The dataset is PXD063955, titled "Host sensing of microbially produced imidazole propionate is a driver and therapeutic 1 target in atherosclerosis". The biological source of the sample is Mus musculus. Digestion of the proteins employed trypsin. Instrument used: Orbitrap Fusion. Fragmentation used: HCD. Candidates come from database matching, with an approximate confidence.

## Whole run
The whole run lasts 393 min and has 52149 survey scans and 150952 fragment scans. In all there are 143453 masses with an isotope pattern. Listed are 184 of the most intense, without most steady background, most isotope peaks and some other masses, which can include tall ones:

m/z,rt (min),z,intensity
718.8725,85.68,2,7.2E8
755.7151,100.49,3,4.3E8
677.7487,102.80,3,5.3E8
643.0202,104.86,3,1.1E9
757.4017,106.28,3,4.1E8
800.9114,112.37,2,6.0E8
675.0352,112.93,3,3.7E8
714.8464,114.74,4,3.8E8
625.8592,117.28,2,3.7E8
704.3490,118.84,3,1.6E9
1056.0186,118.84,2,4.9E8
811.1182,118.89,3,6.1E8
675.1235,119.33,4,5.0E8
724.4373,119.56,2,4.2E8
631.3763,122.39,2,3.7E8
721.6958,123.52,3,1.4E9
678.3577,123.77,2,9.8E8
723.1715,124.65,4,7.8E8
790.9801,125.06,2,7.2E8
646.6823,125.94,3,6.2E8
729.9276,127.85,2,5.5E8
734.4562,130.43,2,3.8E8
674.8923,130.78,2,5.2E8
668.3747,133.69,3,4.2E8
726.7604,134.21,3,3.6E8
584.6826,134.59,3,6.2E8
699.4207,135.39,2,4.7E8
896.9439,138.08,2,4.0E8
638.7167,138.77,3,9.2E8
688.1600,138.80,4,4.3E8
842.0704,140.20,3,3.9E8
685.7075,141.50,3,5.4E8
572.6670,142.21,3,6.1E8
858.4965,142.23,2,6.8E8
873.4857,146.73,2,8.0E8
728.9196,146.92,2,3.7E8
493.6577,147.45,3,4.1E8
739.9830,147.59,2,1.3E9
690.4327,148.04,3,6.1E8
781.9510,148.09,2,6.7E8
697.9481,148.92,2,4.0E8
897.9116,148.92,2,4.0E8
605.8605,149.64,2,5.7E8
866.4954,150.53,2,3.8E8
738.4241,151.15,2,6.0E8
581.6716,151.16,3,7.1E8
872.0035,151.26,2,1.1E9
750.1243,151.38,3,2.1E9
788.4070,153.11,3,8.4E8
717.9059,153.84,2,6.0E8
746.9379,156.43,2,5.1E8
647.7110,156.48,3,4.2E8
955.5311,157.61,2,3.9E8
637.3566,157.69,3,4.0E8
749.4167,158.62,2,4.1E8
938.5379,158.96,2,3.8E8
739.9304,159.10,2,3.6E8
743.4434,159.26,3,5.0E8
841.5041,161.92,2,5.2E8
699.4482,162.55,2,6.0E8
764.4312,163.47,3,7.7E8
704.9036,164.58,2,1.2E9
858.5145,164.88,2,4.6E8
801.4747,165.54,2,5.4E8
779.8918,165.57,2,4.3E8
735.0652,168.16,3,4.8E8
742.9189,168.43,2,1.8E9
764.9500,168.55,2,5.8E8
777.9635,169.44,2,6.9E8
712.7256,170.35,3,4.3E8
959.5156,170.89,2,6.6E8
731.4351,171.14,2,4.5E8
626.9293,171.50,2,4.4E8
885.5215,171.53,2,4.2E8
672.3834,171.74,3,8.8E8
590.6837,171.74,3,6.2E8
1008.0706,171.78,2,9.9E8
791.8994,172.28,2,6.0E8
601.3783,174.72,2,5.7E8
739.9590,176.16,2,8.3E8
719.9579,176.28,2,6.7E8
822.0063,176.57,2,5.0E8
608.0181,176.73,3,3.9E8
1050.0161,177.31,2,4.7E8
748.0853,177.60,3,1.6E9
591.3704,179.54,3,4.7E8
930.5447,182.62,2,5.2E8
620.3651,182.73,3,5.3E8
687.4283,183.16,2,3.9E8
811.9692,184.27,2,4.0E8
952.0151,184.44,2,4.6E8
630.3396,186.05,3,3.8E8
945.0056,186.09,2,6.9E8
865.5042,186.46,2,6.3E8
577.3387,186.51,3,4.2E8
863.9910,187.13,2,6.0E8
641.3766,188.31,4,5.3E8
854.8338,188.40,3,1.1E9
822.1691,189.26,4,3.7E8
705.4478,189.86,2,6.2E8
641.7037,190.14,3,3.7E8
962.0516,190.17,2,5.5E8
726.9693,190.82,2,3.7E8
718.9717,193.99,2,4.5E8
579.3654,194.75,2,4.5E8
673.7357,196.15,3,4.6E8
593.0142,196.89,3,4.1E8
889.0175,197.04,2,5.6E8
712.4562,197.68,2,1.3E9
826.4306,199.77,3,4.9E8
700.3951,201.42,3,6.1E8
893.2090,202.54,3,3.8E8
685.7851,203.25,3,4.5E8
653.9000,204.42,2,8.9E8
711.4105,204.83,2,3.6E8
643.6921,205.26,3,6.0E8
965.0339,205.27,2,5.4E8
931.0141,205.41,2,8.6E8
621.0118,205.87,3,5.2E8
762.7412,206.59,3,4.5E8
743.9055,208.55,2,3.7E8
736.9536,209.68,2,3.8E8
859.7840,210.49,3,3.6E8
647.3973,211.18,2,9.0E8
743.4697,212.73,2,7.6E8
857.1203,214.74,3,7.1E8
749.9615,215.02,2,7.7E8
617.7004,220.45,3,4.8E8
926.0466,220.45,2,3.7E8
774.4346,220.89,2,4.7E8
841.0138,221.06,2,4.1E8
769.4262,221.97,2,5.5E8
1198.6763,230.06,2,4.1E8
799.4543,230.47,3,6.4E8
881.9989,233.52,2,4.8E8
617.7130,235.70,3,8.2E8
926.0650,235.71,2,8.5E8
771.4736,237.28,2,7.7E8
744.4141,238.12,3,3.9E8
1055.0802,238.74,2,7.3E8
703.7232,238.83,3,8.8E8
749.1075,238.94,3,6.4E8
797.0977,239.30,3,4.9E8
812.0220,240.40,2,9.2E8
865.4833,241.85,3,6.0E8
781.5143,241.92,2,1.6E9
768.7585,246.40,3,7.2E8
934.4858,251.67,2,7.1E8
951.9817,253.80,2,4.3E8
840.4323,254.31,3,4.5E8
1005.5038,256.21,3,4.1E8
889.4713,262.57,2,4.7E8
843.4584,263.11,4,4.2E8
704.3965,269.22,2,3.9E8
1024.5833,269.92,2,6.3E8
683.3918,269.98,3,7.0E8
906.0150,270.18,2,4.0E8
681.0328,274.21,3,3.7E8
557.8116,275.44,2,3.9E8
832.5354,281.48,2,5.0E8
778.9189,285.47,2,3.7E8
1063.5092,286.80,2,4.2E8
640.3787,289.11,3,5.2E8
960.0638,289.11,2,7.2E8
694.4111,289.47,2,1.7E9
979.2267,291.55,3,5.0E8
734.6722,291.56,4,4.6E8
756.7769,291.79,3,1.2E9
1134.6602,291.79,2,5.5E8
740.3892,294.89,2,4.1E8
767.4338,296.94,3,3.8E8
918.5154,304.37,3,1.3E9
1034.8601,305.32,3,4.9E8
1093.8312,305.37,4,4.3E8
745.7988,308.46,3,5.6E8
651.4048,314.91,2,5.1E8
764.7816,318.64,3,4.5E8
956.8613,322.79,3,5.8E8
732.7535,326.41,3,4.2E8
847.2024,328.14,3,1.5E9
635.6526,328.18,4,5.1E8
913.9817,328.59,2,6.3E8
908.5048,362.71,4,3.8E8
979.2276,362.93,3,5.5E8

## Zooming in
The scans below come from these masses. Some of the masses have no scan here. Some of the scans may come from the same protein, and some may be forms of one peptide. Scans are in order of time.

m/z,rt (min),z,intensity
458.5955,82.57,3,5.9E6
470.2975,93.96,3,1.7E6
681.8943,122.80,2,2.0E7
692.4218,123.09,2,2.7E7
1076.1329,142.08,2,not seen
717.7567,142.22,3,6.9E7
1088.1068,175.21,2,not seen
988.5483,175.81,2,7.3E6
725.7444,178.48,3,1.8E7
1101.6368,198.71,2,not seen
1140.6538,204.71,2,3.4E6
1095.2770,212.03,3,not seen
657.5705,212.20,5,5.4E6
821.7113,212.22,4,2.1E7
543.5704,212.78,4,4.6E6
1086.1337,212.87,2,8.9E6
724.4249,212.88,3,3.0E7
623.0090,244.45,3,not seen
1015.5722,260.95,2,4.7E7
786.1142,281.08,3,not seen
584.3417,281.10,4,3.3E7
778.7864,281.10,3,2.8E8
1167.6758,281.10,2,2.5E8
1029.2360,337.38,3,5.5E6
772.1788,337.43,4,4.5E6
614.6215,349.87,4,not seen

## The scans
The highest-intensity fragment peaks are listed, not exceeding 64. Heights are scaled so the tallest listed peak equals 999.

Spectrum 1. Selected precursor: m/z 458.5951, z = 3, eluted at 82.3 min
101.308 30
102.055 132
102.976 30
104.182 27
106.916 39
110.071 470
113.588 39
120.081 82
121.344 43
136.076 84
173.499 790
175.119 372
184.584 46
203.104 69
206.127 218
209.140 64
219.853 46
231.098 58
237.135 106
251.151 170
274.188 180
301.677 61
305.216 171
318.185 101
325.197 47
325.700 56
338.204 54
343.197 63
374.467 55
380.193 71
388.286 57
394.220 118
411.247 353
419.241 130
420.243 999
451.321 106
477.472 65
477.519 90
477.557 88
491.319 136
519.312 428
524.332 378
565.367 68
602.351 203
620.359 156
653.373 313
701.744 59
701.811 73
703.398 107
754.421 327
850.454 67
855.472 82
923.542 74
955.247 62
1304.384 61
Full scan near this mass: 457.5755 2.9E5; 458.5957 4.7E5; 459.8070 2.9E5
Peptide candidates:
1. [TMTpro]-DVTTELHVR - secure, 99%
Source protein: AHNAK nucleoprotein 2 (Ahnak2, A0A7N9VR94)
Assignments:
* 102.055 = Imm-E
* 110.071 = Imm-H
* 175.119 = y1
* 203.104 = TT internal
* 206.127 = y3^2
* 209.140 = HV-CO internal
* 231.098 = TE internal
* 237.135 = HV internal
* 251.151 = LH internal
* 274.188 = y2
* 305.216 = intact tag
* 318.185 = y5-H2O^2
* 380.193 = ELH internal
* 394.220 = y3-NH3
* 411.247 = y3
* 420.243 = b1
* 491.319 = a2
* 519.312 = b2
* 524.332 = y4
* 602.351 = b3-H2O
* 620.359 = b3
* 653.373 = y5
* 703.398 = b4-H2O
* 754.421 = y6
* 850.454 = b5
* 855.472 = y7

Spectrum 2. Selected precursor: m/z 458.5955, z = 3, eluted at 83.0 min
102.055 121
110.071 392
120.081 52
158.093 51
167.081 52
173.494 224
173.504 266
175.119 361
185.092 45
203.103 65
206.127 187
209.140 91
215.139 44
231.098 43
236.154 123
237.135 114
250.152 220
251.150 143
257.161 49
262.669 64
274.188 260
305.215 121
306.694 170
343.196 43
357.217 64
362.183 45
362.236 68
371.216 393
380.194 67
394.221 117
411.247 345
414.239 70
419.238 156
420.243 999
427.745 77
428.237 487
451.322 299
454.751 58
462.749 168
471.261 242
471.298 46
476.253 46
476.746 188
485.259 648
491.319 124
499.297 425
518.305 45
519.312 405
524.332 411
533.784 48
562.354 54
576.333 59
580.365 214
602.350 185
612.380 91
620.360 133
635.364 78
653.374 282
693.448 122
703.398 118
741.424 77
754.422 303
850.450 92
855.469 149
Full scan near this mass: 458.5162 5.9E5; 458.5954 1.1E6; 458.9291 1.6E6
Same precursor as scan 1. Shared peaks include that scan's y1, y2, y3, y3^2, y4, y5, y6 and y7.
Peptide candidates:
1. [TMTpro]-DVTTELHVR - secure, 99%
Source protein: AHNAK nucleoprotein 2 (Ahnak2, A0A7N9VR94)
Assignments:
* 102.055 = Imm-E
* 110.071 = Imm-H
* 158.093 = y1-NH3
* 175.119 = y1
* 185.092 = TT-H2O internal
* 203.103 = TT internal
* 206.127 = y3^2
* 209.140 = HV-CO internal
* 231.098 = TE internal
* 237.135 = HV internal
* 251.150 = LH internal
* 257.161 = y2-NH3
* 262.669 = y4^2
* 274.188 = y2
* 305.215 = intact tag
* 362.183 = ELH-H2O internal
* 380.194 = ELH internal
* 394.221 = y3-NH3
* 411.247 = y3
* 419.238 = y7-H2O^2
* 420.243 = b1
* 428.237 = y7^2
* 491.319 = a2
* 519.312 = b2
* 524.332 = y4
* 602.350 = b3-H2O
* 620.360 = b3
* 635.364 = y5-H2O
* 653.374 = y5
* 703.398 = b4-H2O
* 754.422 = y6
* 850.450 = b5
* 855.469 = y7

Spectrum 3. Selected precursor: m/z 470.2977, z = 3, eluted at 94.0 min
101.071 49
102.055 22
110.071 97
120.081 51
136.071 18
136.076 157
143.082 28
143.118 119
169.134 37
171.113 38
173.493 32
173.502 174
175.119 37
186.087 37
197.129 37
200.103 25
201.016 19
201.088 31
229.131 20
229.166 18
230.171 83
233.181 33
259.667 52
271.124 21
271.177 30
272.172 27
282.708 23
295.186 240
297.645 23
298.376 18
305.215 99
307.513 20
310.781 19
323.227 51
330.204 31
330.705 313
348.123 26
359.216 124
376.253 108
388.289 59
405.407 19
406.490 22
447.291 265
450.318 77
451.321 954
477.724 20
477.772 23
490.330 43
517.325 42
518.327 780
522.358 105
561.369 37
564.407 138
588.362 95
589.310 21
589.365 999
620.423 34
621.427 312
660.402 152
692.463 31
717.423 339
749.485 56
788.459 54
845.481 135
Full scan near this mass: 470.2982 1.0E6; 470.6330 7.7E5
Peptide candidates:
1. [TMTpro]-AAAAAGAGLK[TMTpro] - secure, 99%
Source protein: AHNAK nucleoprotein 2 (Ahnak2, A0A7N9VR94)
Assignments:
* 143.082 = AA internal
* 143.118 = GL-CO internal
* 171.113 = GL internal
* 186.087 = GAG internal
* 200.103 = AAG internal
* 282.708 = y2^2
* 305.215 = intact tag
* 376.253 = b1
* 447.291 = b2
* 451.321 = y1
* 490.330 = a3
* 517.325 = y9^2
* 518.327 = b3
* 561.369 = a4
* 564.407 = y2
* 589.365 = b4
* 621.427 = y3
* 660.402 = b5
* 692.463 = y4
* 717.423 = b6
* 749.485 = y5
* 788.459 = b7
* 845.481 = b8

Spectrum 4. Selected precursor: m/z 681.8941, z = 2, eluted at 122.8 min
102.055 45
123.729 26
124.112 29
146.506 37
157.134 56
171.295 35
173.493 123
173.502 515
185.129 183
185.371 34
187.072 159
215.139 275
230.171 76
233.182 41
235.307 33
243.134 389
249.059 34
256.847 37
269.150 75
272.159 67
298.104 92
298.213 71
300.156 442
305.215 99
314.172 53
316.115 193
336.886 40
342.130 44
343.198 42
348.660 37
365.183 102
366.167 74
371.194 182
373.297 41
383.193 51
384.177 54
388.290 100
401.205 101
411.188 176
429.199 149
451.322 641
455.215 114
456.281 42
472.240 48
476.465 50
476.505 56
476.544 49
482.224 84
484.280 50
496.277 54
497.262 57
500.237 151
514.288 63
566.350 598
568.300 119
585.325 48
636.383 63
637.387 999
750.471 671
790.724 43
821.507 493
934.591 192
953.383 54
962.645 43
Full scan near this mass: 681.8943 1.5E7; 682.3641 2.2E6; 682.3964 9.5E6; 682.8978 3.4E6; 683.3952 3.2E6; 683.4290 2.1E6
Peptide candidates:
1. LEGELALADK[TMTpro] - secure, 99%
Source protein: AHNAK nucleoprotein 2 (Ahnak2, A0A7N9VR94)
Assignments:
* 102.055 = Imm-E
* 157.134 = LA-CO internal
* 185.129 = LA internal
* 187.072 = EG internal
* 215.139 = a2
* 243.134 = b2
* 272.159 = a3
* 298.104 = EGE-H2O internal
* 298.213 = LAL internal
* 300.156 = b3
* 305.215 = intact tag
* 314.172 = ELA internal
* 316.115 = EGE internal
* 371.194 = GELA internal
* 401.205 = a4
* 411.188 = b4-H2O
* 429.199 = b4
* 451.322 = y1
* 566.350 = y2
* 637.387 = y3
* 750.471 = y4
* 821.507 = y5
* 934.591 = y6

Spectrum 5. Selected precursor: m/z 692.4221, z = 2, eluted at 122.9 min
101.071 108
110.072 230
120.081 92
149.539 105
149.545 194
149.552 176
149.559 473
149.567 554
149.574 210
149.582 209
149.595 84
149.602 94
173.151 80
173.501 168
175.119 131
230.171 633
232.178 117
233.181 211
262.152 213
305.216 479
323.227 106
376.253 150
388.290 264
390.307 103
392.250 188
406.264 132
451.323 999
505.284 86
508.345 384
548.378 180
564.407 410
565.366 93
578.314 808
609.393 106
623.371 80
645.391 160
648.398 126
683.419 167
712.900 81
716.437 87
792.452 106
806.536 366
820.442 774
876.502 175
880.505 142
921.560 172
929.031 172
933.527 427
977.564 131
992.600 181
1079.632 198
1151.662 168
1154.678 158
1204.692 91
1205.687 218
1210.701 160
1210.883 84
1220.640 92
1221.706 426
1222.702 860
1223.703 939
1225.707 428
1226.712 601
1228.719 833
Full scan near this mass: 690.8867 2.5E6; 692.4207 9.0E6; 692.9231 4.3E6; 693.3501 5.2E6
Peptide candidates:
1. [TMTpro]-SADLELK[TMTpro] - probable, 95%
Source protein: AHNAK nucleoprotein 2 (Ahnak2, A0A7N9VR94)
Assignments:
* 305.216 = intact tag
* 392.250 = b1
* 451.323 = y1
* 564.407 = y2
* 578.314 = b3
* 683.419 = p-H2O^2
* 792.452 = a5
* 806.536 = y4
* 820.442 = b5
* 921.560 = y5
* 933.527 = b6
* 992.600 = y6

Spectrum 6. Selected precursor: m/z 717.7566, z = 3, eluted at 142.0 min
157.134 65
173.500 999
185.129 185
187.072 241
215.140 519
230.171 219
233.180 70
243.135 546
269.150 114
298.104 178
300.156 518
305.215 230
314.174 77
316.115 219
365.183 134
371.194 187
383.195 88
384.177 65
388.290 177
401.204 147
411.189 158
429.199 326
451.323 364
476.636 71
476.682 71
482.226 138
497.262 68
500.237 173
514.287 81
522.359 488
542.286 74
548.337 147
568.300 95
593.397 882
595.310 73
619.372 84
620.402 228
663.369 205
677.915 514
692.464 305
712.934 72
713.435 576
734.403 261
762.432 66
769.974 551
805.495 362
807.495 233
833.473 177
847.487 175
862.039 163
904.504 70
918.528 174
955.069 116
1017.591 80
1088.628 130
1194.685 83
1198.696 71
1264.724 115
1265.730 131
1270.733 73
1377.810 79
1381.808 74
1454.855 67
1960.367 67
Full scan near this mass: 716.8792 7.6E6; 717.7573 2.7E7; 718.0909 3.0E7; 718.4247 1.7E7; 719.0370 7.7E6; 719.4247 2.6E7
Against scan 4, this peptide measures about 788.47 Da heavier. Shared peaks include that scan's b2, b3, b4 and y1.
Peptide candidates:
1. LEGELALADK[TMTpro]DVAAK[TMTpro] - secure, 99%
Source protein: AHNAK nucleoprotein 2 (Ahnak2, A0A7N9VR94)
Assignments:
* 157.134 = LA-CO internal
* 185.129 = LA internal
* 187.072 = EG internal
* 215.140 = a2
* 243.135 = b2
* 298.104 = EGE-H2O internal
* 300.156 = b3
* 305.215 = intact tag
* 314.174 = ELA internal
* 316.115 = EGE internal
* 371.194 = GELA internal
* 401.204 = a4
* 411.189 = b4-H2O
* 429.199 = b4
* 451.323 = y1
* 514.287 = a5
* 522.359 = y2
* 542.286 = b5
* 548.337 = DK[TMTpro] internal
* 593.397 = y3
* 595.310 = b6-H2O
* 619.372 = ADK[TMTpro] internal
* 620.402 = y6^2
* 663.369 = DK[TMTpro]D internal
* 677.915 = y7^2
* 692.464 = y4
* 713.435 = y8^2
* 734.403 = ADK[TMTpro]D internal
* 762.432 = DK[TMTpro]DV internal
* 769.974 = y9^2
* 805.495 = y10^2
* 807.495 = y5
* 862.039 = y11^2
* 955.069 = y13^2

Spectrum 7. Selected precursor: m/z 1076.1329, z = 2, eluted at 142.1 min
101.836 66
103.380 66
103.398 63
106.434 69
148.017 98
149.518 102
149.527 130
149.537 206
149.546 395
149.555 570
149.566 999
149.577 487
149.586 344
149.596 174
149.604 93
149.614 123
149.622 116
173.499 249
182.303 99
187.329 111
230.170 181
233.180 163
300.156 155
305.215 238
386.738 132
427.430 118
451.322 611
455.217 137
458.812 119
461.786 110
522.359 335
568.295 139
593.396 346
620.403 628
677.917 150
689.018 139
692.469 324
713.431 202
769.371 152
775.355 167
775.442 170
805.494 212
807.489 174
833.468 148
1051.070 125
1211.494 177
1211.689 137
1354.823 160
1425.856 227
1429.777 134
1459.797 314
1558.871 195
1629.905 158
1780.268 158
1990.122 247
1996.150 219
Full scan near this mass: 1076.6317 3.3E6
Same neutral mass as scan 6, at another charge and at about the same time. Shared peaks include that scan's y1, y2, y3, y4, y5, y7^2, y8^2 and y10^2.
Peptide candidates:
1. LEGELALADK[TMTpro]DVAAK[TMTpro] - secure, 99%
Source protein: AHNAK nucleoprotein 2 (Ahnak2, A0A7N9VR94)
Assignments:
* 300.156 = b3
* 305.215 = intact tag
* 451.322 = y1
* 522.359 = y2
* 593.396 = y3
* 677.917 = y7^2
* 692.469 = y4
* 713.431 = y8^2
* 805.494 = y10^2
* 807.489 = y5
* 1354.823 = y7
* 1425.856 = y8
* 1459.797 = b11
* 1558.871 = b12
* 1629.905 = b13

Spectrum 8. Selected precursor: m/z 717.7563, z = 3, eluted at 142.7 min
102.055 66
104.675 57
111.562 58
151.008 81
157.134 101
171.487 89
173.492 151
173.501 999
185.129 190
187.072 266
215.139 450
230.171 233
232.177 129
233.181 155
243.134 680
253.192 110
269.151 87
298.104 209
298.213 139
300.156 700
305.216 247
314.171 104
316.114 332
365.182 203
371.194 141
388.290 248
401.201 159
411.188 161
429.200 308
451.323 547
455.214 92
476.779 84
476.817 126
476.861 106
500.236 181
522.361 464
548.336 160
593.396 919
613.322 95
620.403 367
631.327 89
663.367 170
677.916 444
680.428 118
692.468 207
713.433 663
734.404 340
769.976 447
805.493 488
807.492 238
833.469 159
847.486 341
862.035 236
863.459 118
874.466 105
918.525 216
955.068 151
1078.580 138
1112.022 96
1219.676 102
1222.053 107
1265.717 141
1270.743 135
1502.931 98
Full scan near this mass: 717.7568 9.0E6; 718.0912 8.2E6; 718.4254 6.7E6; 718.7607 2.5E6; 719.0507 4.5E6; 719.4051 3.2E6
The same precursor as scan 6. The peaks in common include that scan's y5, y6^2, y7^2, y8^2, y9^2, y10^2, y11^2 and y13^2.
Peptide candidates:
1. LEGELALADK[TMTpro]DVAAK[TMTpro] - secure, 99%
Source protein: AHNAK nucleoprotein 2 (Ahnak2, A0A7N9VR94)
Assignments:
* 102.055 = Imm-E
* 157.134 = LA-CO internal
* 185.129 = LA internal
* 187.072 = EG internal
* 215.139 = a2
* 243.134 = b2
* 298.104 = EGE-H2O internal
* 298.213 = LAL internal
* 300.156 = b3
* 305.216 = intact tag
* 314.171 = ELA internal
* 316.114 = EGE internal
* 371.194 = GELA internal
* 411.188 = b4-H2O
* 429.200 = b4
* 451.323 = y1
* 522.361 = y2
* 548.336 = DK[TMTpro] internal
* 593.396 = y3
* 613.322 = b6
* 620.403 = y6^2
* 663.367 = DK[TMTpro]D internal
* 677.916 = y7^2
* 692.468 = y4
* 713.433 = y8^2
* 734.404 = ADK[TMTpro]D internal
* 769.976 = y9^2
* 805.493 = y10^2
* 807.492 = y5
* 862.035 = y11^2
* 955.068 = y13^2

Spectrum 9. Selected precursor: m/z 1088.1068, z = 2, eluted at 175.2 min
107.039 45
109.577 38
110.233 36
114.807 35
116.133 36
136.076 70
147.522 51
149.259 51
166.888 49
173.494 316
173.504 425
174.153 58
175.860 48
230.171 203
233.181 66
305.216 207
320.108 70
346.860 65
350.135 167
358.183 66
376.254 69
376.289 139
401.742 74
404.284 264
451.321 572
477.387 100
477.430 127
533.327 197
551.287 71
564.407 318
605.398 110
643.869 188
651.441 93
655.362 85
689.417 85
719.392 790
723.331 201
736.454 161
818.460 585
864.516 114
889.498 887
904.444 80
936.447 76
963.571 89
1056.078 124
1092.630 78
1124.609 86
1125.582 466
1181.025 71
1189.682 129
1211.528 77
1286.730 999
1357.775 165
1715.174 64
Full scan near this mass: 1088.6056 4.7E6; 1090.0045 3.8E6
Peptide candidates:
1. [TMTpro]-VEADVAPPQ[Deamidated]VQGDLK[TMTpro] - secure, 98%
Source protein: AHNAK nucleoprotein 2 (Ahnak2, A0A7N9VR94)
Assignments:
* 305.216 = intact tag
* 376.289 = a1
* 404.284 = b1
* 451.321 = y1
* 533.327 = b2
* 551.287 = PPQ[Deamidated]VQ internal
* 564.407 = y2
* 643.869 = y9^2
* 719.392 = b4
* 736.454 = y4
* 818.460 = b5
* 864.516 = y5
* 889.498 = b6
* 1092.630 = y7
* 1189.682 = y8
* 1286.730 = y9
* 1357.775 = y10

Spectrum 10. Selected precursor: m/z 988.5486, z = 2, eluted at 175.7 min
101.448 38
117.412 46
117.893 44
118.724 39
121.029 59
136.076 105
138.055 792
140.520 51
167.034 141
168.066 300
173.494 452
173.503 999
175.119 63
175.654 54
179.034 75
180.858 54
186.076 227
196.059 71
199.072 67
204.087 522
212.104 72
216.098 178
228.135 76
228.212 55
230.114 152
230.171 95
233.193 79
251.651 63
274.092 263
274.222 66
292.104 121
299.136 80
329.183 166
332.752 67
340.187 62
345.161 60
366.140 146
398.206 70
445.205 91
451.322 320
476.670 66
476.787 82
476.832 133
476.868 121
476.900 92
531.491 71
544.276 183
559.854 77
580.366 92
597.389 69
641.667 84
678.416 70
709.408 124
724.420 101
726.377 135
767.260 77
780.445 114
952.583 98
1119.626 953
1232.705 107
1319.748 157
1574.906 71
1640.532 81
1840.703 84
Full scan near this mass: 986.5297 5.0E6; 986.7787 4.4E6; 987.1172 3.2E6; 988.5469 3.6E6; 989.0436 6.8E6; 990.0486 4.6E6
Peptide candidates:
1. SQTQVISIPLEAEEK[TMTpro] - secure, 99%
Source protein: AHNAK nucleoprotein 2 (Ahnak2, A0A7N9VR94)
Assignments:
* 199.072 = b2-NH3
* 216.098 = b2
* 299.136 = b3-H2O
* 329.183 = TQV internal
* 340.187 = PLE internal
* 445.205 = b4
* 451.322 = y1
* 544.276 = b5
* 580.366 = y2
* 709.408 = y3
* 726.377 = b7-H2O
* 780.445 = y4
* 1119.626 = y7
* 1232.705 = y8
* 1319.748 = y9

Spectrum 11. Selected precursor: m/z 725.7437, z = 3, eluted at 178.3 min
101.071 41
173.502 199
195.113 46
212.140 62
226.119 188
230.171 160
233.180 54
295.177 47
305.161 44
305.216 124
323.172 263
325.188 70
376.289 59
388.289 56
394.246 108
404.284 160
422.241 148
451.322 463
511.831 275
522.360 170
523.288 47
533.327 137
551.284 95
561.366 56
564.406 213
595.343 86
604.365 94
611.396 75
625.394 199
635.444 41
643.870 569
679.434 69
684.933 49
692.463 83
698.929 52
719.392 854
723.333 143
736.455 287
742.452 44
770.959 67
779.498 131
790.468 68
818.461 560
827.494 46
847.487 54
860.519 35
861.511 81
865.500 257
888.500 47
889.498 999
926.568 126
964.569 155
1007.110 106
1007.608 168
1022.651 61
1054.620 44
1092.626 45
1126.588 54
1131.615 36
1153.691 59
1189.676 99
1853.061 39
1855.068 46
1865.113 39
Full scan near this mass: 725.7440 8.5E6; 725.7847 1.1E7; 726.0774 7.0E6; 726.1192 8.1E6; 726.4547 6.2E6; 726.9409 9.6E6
The same neutral mass as scan 9, in a different charge state, but 3 min later. A modification may sit on another residue here, which would move the fragments between the two sites. Recurring here: scan 9's b5, b6, y1, y2, y4, y7, y8 and y9^2.
Peptide candidates:
1. [TMTpro]-VEADVAPPQVQ[Deamidated]GDLK[TMTpro] - secure, 99%
Source protein: AHNAK nucleoprotein 2 (Ahnak2, A0A7N9VR94)
Assignments:
* 101.071 = Imm-Q
* 195.113 = PP internal
* 226.119 = PQ internal
* 305.216 = intact tag
* 323.172 = PPQ internal
* 325.188 = PQV internal
* 376.289 = a1
* 404.284 = b1
* 422.241 = PPQV internal
* 451.322 = y1
* 533.327 = b2
* 551.284 = PPQVQ[Deamidated] internal
* 564.406 = y2
* 595.343 = y8^2
* 604.365 = b3
* 643.870 = y9^2
* 679.434 = y3
* 719.392 = b4
* 736.455 = y4
* 790.468 = a5
* 818.461 = b5
* 847.487 = y5-H2O
* 865.500 = y5
* 889.498 = b6
* 964.569 = y6
* 1092.626 = y7
* 1189.676 = y8

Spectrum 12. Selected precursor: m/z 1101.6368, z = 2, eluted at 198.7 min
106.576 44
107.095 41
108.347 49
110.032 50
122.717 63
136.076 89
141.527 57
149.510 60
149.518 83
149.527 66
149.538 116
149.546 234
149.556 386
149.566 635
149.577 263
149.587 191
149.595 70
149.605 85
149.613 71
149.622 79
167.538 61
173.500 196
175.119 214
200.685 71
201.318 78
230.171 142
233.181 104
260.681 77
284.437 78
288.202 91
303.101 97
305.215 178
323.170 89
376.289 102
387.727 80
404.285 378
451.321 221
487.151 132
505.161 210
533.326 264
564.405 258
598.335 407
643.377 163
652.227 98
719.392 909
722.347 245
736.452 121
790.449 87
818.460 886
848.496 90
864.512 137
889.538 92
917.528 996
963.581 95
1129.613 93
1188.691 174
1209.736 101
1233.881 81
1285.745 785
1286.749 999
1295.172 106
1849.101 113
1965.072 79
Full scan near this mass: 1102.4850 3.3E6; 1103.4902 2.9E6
Peptide candidates:
1. [TMTpro]-VEADVVPPQVQGDLK[TMTpro] - secure, 99%
Source protein: AHNAK nucleoprotein 2 (Ahnak2, A0A7N9VR94)
Assignments:
* 305.215 = intact tag
* 323.170 = PPQ internal
* 376.289 = a1
* 404.285 = b1
* 451.321 = y1
* 533.326 = b2
* 564.405 = y2
* 643.377 = y9^2
* 719.392 = b4
* 736.452 = y4
* 818.460 = b5
* 864.512 = y5
* 889.538 = a6
* 917.528 = b6
* 963.581 = y6
* 1188.691 = y8
* 1285.745 = y9
* 1286.749 = y9 M+1

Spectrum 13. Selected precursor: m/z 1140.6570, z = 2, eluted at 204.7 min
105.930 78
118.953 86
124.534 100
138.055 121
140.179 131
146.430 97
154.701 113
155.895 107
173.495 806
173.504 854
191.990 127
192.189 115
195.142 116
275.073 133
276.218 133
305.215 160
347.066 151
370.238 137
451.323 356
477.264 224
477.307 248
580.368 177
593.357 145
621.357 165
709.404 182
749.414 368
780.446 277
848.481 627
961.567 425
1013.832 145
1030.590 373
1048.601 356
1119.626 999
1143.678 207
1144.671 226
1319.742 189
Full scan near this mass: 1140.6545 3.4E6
Compared with scan 10, this peptide measures about 304.22 Da heavier. The peaks in common include scan 10's y1, y2, y3, y4, y7 and y9. Moved by the same mass: that scan's b4 to 749.414, b5 to 848.481.
Peptide candidates:
1. [TMTpro]-SQTQVISIPLEAEEK[TMTpro] - secure, 99%
Source protein: AHNAK nucleoprotein 2 (Ahnak2, A0A7N9VR94)
Assignments:
* 305.215 = intact tag
* 451.323 = y1
* 580.368 = y2
* 593.357 = a3
* 621.357 = b3
* 709.404 = y3
* 749.414 = b4
* 780.446 = y4
* 848.481 = b5
* 961.567 = b6
* 1030.590 = b7-H2O
* 1048.601 = b7
* 1119.626 = y7
* 1143.678 = b8-H2O
* 1319.742 = y9

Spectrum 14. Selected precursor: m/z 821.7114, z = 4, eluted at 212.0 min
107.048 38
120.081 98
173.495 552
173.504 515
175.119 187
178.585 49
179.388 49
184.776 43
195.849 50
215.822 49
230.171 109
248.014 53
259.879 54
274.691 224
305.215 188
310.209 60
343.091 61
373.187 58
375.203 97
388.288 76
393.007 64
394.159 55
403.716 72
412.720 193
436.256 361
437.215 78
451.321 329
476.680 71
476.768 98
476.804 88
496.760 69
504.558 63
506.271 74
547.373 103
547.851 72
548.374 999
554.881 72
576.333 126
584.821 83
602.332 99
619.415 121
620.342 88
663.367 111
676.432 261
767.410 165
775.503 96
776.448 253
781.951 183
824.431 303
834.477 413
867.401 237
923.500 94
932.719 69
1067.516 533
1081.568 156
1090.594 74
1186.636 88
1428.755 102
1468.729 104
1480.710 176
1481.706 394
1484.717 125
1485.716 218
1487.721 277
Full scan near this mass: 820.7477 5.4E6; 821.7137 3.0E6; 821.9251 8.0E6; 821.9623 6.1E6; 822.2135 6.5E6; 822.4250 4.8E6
Peptide candidates:
1. [TMTpro]-MPSFGVSAPGK[TMTpro]PSQEASLEVGAPK[TMTpro] - secure, 99%
Source protein: AHNAK nucleoprotein 2 (Ahnak2, A0A7N9VR94)
Assignments:
* 120.081 = Imm-F
* 274.691 = y2^2
* 305.215 = intact tag
* 310.209 = y3^2
* 436.256 = b1
* 451.321 = y1
* 548.374 = y2
* 602.332 = b3-H2O
* 619.415 = y3
* 620.342 = b3
* 676.432 = y4
* 767.410 = b4
* 775.503 = y5
* 824.431 = b5
* 834.477 = b11^2
* 923.500 = b6
* 1081.568 = b8
* 1090.594 = b16^2

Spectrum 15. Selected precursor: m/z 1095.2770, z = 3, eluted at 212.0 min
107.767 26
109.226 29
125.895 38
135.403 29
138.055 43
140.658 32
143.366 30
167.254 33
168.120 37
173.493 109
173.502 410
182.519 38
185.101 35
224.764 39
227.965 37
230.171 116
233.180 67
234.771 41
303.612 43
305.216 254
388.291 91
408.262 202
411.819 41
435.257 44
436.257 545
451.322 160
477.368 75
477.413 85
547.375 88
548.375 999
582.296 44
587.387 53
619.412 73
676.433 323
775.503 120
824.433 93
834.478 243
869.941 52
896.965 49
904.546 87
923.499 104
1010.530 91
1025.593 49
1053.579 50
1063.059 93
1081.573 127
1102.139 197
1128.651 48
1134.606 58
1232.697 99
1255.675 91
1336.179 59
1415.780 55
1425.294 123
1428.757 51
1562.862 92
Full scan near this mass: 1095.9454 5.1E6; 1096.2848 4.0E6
Same neutral mass as scan 14, at another charge and at about the same time. Shared peaks include scan 14's b6, b8, b11^2, y1, y2, y3, y4 and y5.
Peptide candidates:
1. [TMTpro]-MPSFGVSAPGK[TMTpro]PSQEASLEVGAPK[TMTpro] - secure, 99%
Source protein: AHNAK nucleoprotein 2 (Ahnak2, A0A7N9VR94)
Assignments:
* 305.216 = intact tag
* 408.262 = a1
* 436.257 = b1
* 451.322 = y1
* 548.375 = y2
* 587.387 = PGK[TMTpro] internal
* 619.412 = y3
* 676.433 = y4
* 775.503 = y5
* 824.433 = b5
* 834.478 = b11^2
* 904.546 = y6
* 923.499 = b6
* 1010.530 = b7
* 1053.579 = a8
* 1081.573 = b8
* 1102.139 = y16^2
* 1128.651 = y17-H2O^2
* 1415.780 = y11-NH3

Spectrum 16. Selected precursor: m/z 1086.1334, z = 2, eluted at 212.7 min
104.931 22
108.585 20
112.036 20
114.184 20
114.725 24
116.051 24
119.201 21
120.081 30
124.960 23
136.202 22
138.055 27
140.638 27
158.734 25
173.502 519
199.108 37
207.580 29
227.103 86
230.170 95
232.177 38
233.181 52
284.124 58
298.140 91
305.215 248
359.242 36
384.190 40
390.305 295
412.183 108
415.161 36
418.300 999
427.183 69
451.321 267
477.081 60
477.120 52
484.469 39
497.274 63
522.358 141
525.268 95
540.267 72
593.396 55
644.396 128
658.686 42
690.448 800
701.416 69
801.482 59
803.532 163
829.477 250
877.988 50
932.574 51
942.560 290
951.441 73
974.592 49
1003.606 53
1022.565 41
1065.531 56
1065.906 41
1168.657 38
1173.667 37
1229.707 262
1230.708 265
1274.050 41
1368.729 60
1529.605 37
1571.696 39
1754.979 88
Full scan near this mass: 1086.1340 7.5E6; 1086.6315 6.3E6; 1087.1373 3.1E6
Peptide candidates:
1. [TMTpro]-LPEGQLPEAELPAAK[TMTpro] - secure, 99%
Source protein: AHNAK nucleoprotein 2 (Ahnak2, A0A7N9VR94)
Assignments:
* 199.108 = PE-CO internal
* 227.103 = PE internal
* 284.124 = PEG internal
* 298.140 = PEA internal
* 305.215 = intact tag
* 390.305 = a1
* 412.183 = PEGQ internal
* 418.300 = b1
* 427.183 = PEAE internal
* 451.321 = y1
* 522.358 = y2
* 525.268 = PEGQL internal
* 540.267 = PEAEL internal
* 593.396 = y3
* 644.396 = b3
* 690.448 = y4
* 701.416 = b4
* 801.482 = a5
* 803.532 = y5
* 829.477 = b5
* 932.574 = y6
* 942.560 = b6
* 1003.606 = y7
* 1168.657 = b8
* 1229.707 = y9
* 1230.708 = y9 M+1
* 1368.729 = b10

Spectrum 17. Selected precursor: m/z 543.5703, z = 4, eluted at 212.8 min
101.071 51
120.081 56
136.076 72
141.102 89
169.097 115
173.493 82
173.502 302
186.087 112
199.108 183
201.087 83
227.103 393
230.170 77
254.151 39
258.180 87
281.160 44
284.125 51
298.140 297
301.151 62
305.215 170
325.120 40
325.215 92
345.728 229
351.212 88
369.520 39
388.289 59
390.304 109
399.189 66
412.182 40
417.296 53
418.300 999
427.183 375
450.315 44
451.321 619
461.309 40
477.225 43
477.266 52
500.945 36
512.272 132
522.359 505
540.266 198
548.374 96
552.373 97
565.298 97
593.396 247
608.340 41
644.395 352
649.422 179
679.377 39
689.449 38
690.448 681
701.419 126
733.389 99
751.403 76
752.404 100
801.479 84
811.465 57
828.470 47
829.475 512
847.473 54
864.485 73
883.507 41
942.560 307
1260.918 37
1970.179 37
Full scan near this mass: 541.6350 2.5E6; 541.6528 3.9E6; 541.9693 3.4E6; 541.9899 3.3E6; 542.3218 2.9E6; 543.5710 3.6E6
The same neutral mass as scan 16, at another charge and at about the same time. Recurring here: scan 16's b3, b4, b5, b6, y1, y2, y3 and y4.
Peptide candidates:
1. [TMTpro]-LPEGQLPEAELPAAK[TMTpro] - secure, 99%
Source protein: AHNAK nucleoprotein 2 (Ahnak2, A0A7N9VR94)
Assignments:
* 101.071 = Imm-Q
* 141.102 = PA-CO internal
* 169.097 = PA internal
* 186.087 = GQ internal
* 199.108 = PE-CO internal
* 201.087 = EA internal
* 227.103 = PE internal
* 284.125 = PEG internal
* 298.140 = PEA internal
* 305.215 = intact tag
* 345.728 = y4^2
* 390.304 = a1
* 412.182 = PEGQ internal
* 418.300 = b1
* 427.183 = PEAE internal
* 451.321 = y1
* 522.359 = y2
* 540.266 = PEAEL internal
* 593.396 = y3
* 644.395 = b3
* 690.448 = y4
* 701.419 = b4
* 801.479 = a5
* 811.465 = b5-H2O
* 829.475 = b5
* 942.560 = b6

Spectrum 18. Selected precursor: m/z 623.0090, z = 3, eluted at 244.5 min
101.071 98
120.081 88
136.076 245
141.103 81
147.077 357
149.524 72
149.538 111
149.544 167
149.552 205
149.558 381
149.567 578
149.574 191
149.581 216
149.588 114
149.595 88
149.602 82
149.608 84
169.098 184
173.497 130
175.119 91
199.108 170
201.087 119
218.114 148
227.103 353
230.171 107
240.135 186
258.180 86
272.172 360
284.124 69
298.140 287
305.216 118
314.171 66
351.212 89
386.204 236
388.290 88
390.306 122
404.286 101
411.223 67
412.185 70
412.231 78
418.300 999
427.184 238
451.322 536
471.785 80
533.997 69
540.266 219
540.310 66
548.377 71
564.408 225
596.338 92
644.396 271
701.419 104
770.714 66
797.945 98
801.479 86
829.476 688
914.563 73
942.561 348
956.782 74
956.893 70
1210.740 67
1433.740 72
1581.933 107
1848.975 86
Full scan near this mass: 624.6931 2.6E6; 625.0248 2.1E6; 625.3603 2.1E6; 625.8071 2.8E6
Peptide candidates:
1. [TMTpro]-LPEGQLPEAELPAAQ - secure, 99%
Source protein: AHNAK nucleoprotein 2 (Ahnak2, A0A7N9VR94)
Assignments:
* 101.071 = Imm-Q
* 147.077 = y1
* 201.087 = y2-NH3
* 218.114 = y2
* 240.135 = PAA internal
* 284.124 = PEG internal
* 298.140 = PEA internal
* 305.216 = intact tag
* 314.171 = AEL internal
* 386.204 = y4
* 390.306 = a1
* 411.223 = LPEA internal
* 412.185 = PEGQ internal
* 418.300 = b1
* 427.184 = PEAE internal
* 540.266 = PEAEL internal
* 644.396 = b3
* 701.419 = b4
* 801.479 = a5
* 829.476 = b5
* 914.563 = a6
* 942.561 = b6

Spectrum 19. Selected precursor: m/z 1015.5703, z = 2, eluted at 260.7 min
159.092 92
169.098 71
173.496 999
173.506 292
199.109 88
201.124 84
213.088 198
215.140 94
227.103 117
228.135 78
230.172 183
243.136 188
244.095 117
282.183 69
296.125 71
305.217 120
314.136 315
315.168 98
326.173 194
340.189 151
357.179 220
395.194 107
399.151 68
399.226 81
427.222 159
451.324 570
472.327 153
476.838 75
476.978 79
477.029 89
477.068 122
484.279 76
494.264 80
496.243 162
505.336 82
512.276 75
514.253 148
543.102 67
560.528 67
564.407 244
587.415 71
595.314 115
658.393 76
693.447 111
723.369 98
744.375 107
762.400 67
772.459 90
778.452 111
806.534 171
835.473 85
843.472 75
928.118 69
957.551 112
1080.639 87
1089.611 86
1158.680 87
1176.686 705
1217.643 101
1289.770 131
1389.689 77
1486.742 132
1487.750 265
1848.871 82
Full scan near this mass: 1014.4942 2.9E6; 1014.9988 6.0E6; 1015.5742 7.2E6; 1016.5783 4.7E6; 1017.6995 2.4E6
Relative to scan 5, the neutral mass is about 646.30 Da heavier. Shared peaks include scan 5's y1, y2 and y4.
Peptide candidates:
1. TPDLSVQLPSADLELK[TMTpro] - secure, 99%
Source protein: AHNAK nucleoprotein 2 (Ahnak2, A0A7N9VR94)
Assignments:
* 199.109 = b2
* 296.125 = b3-H2O
* 305.217 = intact tag
* 314.136 = b3
* 315.168 = SVQ internal
* 326.173 = PDL internal
* 399.226 = a4
* 427.222 = b4
* 451.324 = y1
* 496.243 = b5-H2O
* 512.276 = PDLSV internal
* 514.253 = b5
* 564.407 = y2
* 595.314 = b6-H2O
* 693.447 = y3
* 723.369 = b7-H2O
* 806.534 = y4
* 1158.680 = y8-H2O
* 1176.686 = y8
* 1289.770 = y9

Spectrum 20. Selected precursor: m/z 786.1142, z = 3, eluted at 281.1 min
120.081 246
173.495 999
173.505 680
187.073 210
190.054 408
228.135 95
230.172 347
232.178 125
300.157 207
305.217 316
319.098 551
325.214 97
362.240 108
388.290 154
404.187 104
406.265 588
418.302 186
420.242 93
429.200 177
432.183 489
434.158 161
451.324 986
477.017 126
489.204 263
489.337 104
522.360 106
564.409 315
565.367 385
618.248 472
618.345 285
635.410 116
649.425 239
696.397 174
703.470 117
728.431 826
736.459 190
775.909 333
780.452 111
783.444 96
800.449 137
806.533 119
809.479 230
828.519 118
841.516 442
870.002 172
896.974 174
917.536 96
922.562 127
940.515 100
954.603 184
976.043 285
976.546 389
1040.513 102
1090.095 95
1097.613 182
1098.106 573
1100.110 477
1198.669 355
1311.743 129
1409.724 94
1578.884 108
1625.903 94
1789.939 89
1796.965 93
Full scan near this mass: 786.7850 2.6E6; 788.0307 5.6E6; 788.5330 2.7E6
Compared with scan 19, the neutral mass is about 326.19 Da heavier. Recurring here: that scan's y1, y2 and y4.
Peptide candidates:
1. [TMTpro]-TPDLSVQLPSADLELK[TMTpro], carrying a sodium ion in place of a proton (+21.982 Da) at an undetermined site - probable, 90%
Source protein: AHNAK nucleoprotein 2 (Ahnak2, A0A7N9VR94)
Assignments:
* 305.217 = intact tag
* 406.265 = b1
* 451.324 = y1
* 564.409 = y2
* 618.345 = b3
* 780.452 = p-NH3^3
* 800.449 = b5-H2O
* 806.533 = y4
* 870.002 = y13^2
* 917.536 = b6
* 976.043 = y15^2
* 976.546 = y15^2 M+1
* 1198.669 = y8
* 1311.743 = y9
* 1625.903 = y12

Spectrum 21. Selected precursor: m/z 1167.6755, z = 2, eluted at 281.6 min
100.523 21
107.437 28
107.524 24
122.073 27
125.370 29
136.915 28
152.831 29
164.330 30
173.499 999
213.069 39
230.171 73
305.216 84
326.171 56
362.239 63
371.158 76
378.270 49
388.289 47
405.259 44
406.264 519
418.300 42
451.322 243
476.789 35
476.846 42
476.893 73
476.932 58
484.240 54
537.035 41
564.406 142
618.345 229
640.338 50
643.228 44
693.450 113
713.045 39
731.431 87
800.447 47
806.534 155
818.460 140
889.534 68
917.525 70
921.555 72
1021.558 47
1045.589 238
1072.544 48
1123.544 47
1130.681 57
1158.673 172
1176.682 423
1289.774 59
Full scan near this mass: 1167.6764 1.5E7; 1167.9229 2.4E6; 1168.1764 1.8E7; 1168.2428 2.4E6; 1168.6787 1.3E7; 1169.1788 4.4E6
Against scan 19, the neutral mass is about 304.21 Da heavier. Shared peaks include that scan's y1, y2, y3, y4, y8 and y9. Shifted by that mass: that scan's b3 to 618.345, b4 to 731.431, b5 to 818.460.
Peptide candidates:
1. [TMTpro]-TPDLSVQLPSADLELK[TMTpro] - secure, 99%
Source protein: AHNAK nucleoprotein 2 (Ahnak2, A0A7N9VR94)
Assignments:
* 305.216 = intact tag
* 326.171 = PDL internal
* 371.158 = PSAD internal
* 378.270 = a1
* 406.264 = b1
* 451.322 = y1
* 484.240 = PSADL internal
* 564.406 = y2
* 618.345 = b3
* 693.450 = y3
* 731.431 = b4
* 800.447 = b5-H2O
* 806.534 = y4
* 818.460 = b5
* 889.534 = a6
* 917.525 = b6
* 921.555 = y5
* 1045.589 = b7
* 1130.681 = a8
* 1158.673 = b8
* 1176.682 = y8
* 1289.774 = y9

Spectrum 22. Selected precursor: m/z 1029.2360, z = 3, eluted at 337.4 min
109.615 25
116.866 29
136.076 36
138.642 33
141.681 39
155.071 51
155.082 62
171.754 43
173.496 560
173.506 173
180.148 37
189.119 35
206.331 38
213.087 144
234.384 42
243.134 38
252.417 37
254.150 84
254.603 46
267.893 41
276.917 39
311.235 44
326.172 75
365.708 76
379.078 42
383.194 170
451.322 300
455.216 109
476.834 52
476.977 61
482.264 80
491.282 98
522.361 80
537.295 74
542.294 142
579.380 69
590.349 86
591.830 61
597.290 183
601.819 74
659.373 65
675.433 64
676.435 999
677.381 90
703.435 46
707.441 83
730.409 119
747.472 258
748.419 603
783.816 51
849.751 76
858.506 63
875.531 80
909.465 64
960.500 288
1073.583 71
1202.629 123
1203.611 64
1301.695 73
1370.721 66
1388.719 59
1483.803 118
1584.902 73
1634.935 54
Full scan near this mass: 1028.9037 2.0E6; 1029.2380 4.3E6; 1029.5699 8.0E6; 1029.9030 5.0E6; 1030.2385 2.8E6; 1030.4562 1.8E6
Peptide candidates:
1. [TMTpro]-GEVSAPDLEVSLPGVEVDIQAPGAK[TMTpro] - secure, 99%
Source protein: AHNAK nucleoprotein 2 (Ahnak2, A0A7N9VR94)
Assignments:
* 155.082 = PG internal
* 213.087 = PD internal
* 243.134 = LE internal
* 254.150 = PGV internal
* 326.172 = PDL internal
* 383.194 = PGVE internal
* 451.322 = y1
* 455.216 = PDLE internal
* 482.264 = PGVEV internal
* 491.282 = b2
* 522.361 = y2
* 579.380 = y3
* 590.349 = b3
* 597.290 = PGVEVD internal
* 659.373 = b4-H2O
* 676.435 = y4
* 677.381 = b4
* 730.409 = b5-H2O
* 747.472 = y5
* 748.419 = b5
* 858.506 = y6-NH3
* 875.531 = y6
* 960.500 = b7
* 1073.583 = b8
* 1202.629 = b9
* 1301.695 = b10
* 1370.721 = b11-H2O
* 1388.719 = b11
* 1483.803 = b12-H2O
* 1584.902 = y13

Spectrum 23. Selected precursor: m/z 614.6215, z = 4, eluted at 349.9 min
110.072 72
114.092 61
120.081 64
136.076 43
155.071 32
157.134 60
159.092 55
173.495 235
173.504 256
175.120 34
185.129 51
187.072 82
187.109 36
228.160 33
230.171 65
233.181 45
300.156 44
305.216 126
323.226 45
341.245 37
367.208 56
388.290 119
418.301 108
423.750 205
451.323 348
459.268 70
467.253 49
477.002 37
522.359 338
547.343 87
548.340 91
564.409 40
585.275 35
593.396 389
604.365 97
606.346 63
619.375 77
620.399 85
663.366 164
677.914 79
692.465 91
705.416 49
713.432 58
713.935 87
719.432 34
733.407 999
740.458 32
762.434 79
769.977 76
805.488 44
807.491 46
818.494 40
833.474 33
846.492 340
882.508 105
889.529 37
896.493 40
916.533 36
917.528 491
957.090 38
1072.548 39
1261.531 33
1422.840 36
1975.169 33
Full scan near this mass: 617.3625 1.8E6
Against scan 7, this peptide measures about 304.21 Da heavier. Recurring here: that scan's y1, y2, y3, y4, y5, y7^2, y8^2 and y10^2. Shifted by that mass: scan 7's b3 to 604.365.
Peptide candidates:
1. [TMTpro]-LEGELALADK[TMTpro]DVAAK[TMTpro] - secure, 99%
Source protein: AHNAK nucleoprotein 2 (Ahnak2, A0A7N9VR94)
Assignments:
* 157.134 = LA-CO internal
* 185.129 = LA internal
* 187.072 = EG internal
* 300.156 = GEL internal
* 305.216 = intact tag
* 418.301 = b1
* 451.323 = y1
* 522.359 = y2
* 547.343 = b2
* 548.340 = DK[TMTpro] internal
* 593.396 = y3
* 604.365 = b3
* 619.375 = ADK[TMTpro] internal
* 620.399 = y6^2
* 663.366 = DK[TMTpro]D internal
* 677.914 = y7^2
* 692.465 = y4
* 705.416 = a4
* 713.432 = y8^2
* 713.935 = y8^2 M+1
* 733.407 = b4
* 762.434 = DK[TMTpro]DV internal
* 769.977 = y9^2
* 805.488 = y10^2
* 807.491 = y5
* 818.494 = a5
* 846.492 = b5
* 882.508 = b11^2
* 889.529 = a6
* 917.528 = b6

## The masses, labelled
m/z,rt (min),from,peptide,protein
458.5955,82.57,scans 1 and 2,[TMTpro]-DVTTELHVR,Ahnak2
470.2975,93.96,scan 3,[TMTpro]-AAAAAGAGLK[TMTpro],Ahnak2
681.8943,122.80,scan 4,LEGELALADK[TMTpro],Ahnak2
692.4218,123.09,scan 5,[TMTpro]-SADLELK[TMTpro],Ahnak2
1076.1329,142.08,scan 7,LEGELALADK[TMTpro]DVAAK[TMTpro],Ahnak2
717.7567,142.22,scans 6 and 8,LEGELALADK[TMTpro]DVAAK[TMTpro],Ahnak2
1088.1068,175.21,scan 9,[TMTpro]-VEADVAPPQ[Deamidated]VQGDLK[TMTpro],Ahnak2
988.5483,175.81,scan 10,SQTQVISIPLEAEEK[TMTpro],Ahnak2
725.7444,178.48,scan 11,[TMTpro]-VEADVAPPQVQ[Deamidated]GDLK[TMTpro],Ahnak2
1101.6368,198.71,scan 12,[TMTpro]-VEADVVPPQVQGDLK[TMTpro],Ahnak2
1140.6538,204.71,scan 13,[TMTpro]-SQTQVISIPLEAEEK[TMTpro],Ahnak2
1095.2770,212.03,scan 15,[TMTpro]-MPSFGVSAPGK[TMTpro]PSQEASLEVGAPK[TMTpro],Ahnak2
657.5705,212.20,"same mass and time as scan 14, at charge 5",[TMTpro]-MPSFGVSAPGK[TMTpro]PSQEASLEVGAPK[TMTpro],Ahnak2
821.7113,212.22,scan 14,[TMTpro]-MPSFGVSAPGK[TMTpro]PSQEASLEVGAPK[TMTpro],Ahnak2
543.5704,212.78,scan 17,[TMTpro]-LPEGQLPEAELPAAK[TMTpro],Ahnak2
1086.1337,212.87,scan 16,[TMTpro]-LPEGQLPEAELPAAK[TMTpro],Ahnak2
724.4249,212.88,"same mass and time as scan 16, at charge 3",[TMTpro]-LPEGQLPEAELPAAK[TMTpro],Ahnak2
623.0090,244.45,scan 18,[TMTpro]-LPEGQLPEAELPAAQ,Ahnak2
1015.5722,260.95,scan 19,TPDLSVQLPSADLELK[TMTpro],Ahnak2
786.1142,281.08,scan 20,"[TMTpro]-TPDLSVQLPSADLELK[TMTpro] and a sodium ion in place of a proton (+21.982 Da), position not fixed by the fragments",Ahnak2
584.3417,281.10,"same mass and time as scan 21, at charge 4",[TMTpro]-TPDLSVQLPSADLELK[TMTpro],Ahnak2
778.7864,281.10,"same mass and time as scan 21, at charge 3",[TMTpro]-TPDLSVQLPSADLELK[TMTpro],Ahnak2
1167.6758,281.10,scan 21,[TMTpro]-TPDLSVQLPSADLELK[TMTpro],Ahnak2
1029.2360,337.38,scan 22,[TMTpro]-GEVSAPDLEVSLPGVEVDIQAPGAK[TMTpro],Ahnak2
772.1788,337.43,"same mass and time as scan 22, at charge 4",[TMTpro]-GEVSAPDLEVSLPGVEVDIQAPGAK[TMTpro],Ahnak2
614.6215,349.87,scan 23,[TMTpro]-LEGELALADK[TMTpro]DVAAK[TMTpro],Ahnak2

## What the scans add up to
- Scans 1, 2, 3, 4, 5, 6, 7, 8, 9, 10, 11, 12, 13, 14, 15, 16, 17, 18, 19, 20, 21, 22 and 23: 13 peptides of AHNAK nucleoprotein 2 (Ahnak2, A0A7N9VR94). These scans cover residues 525-555, 563-587, 624-663, 871-885, 1600-1614, 1711-1734, 2823-2831 and 2947-2961 of its 3501 residues.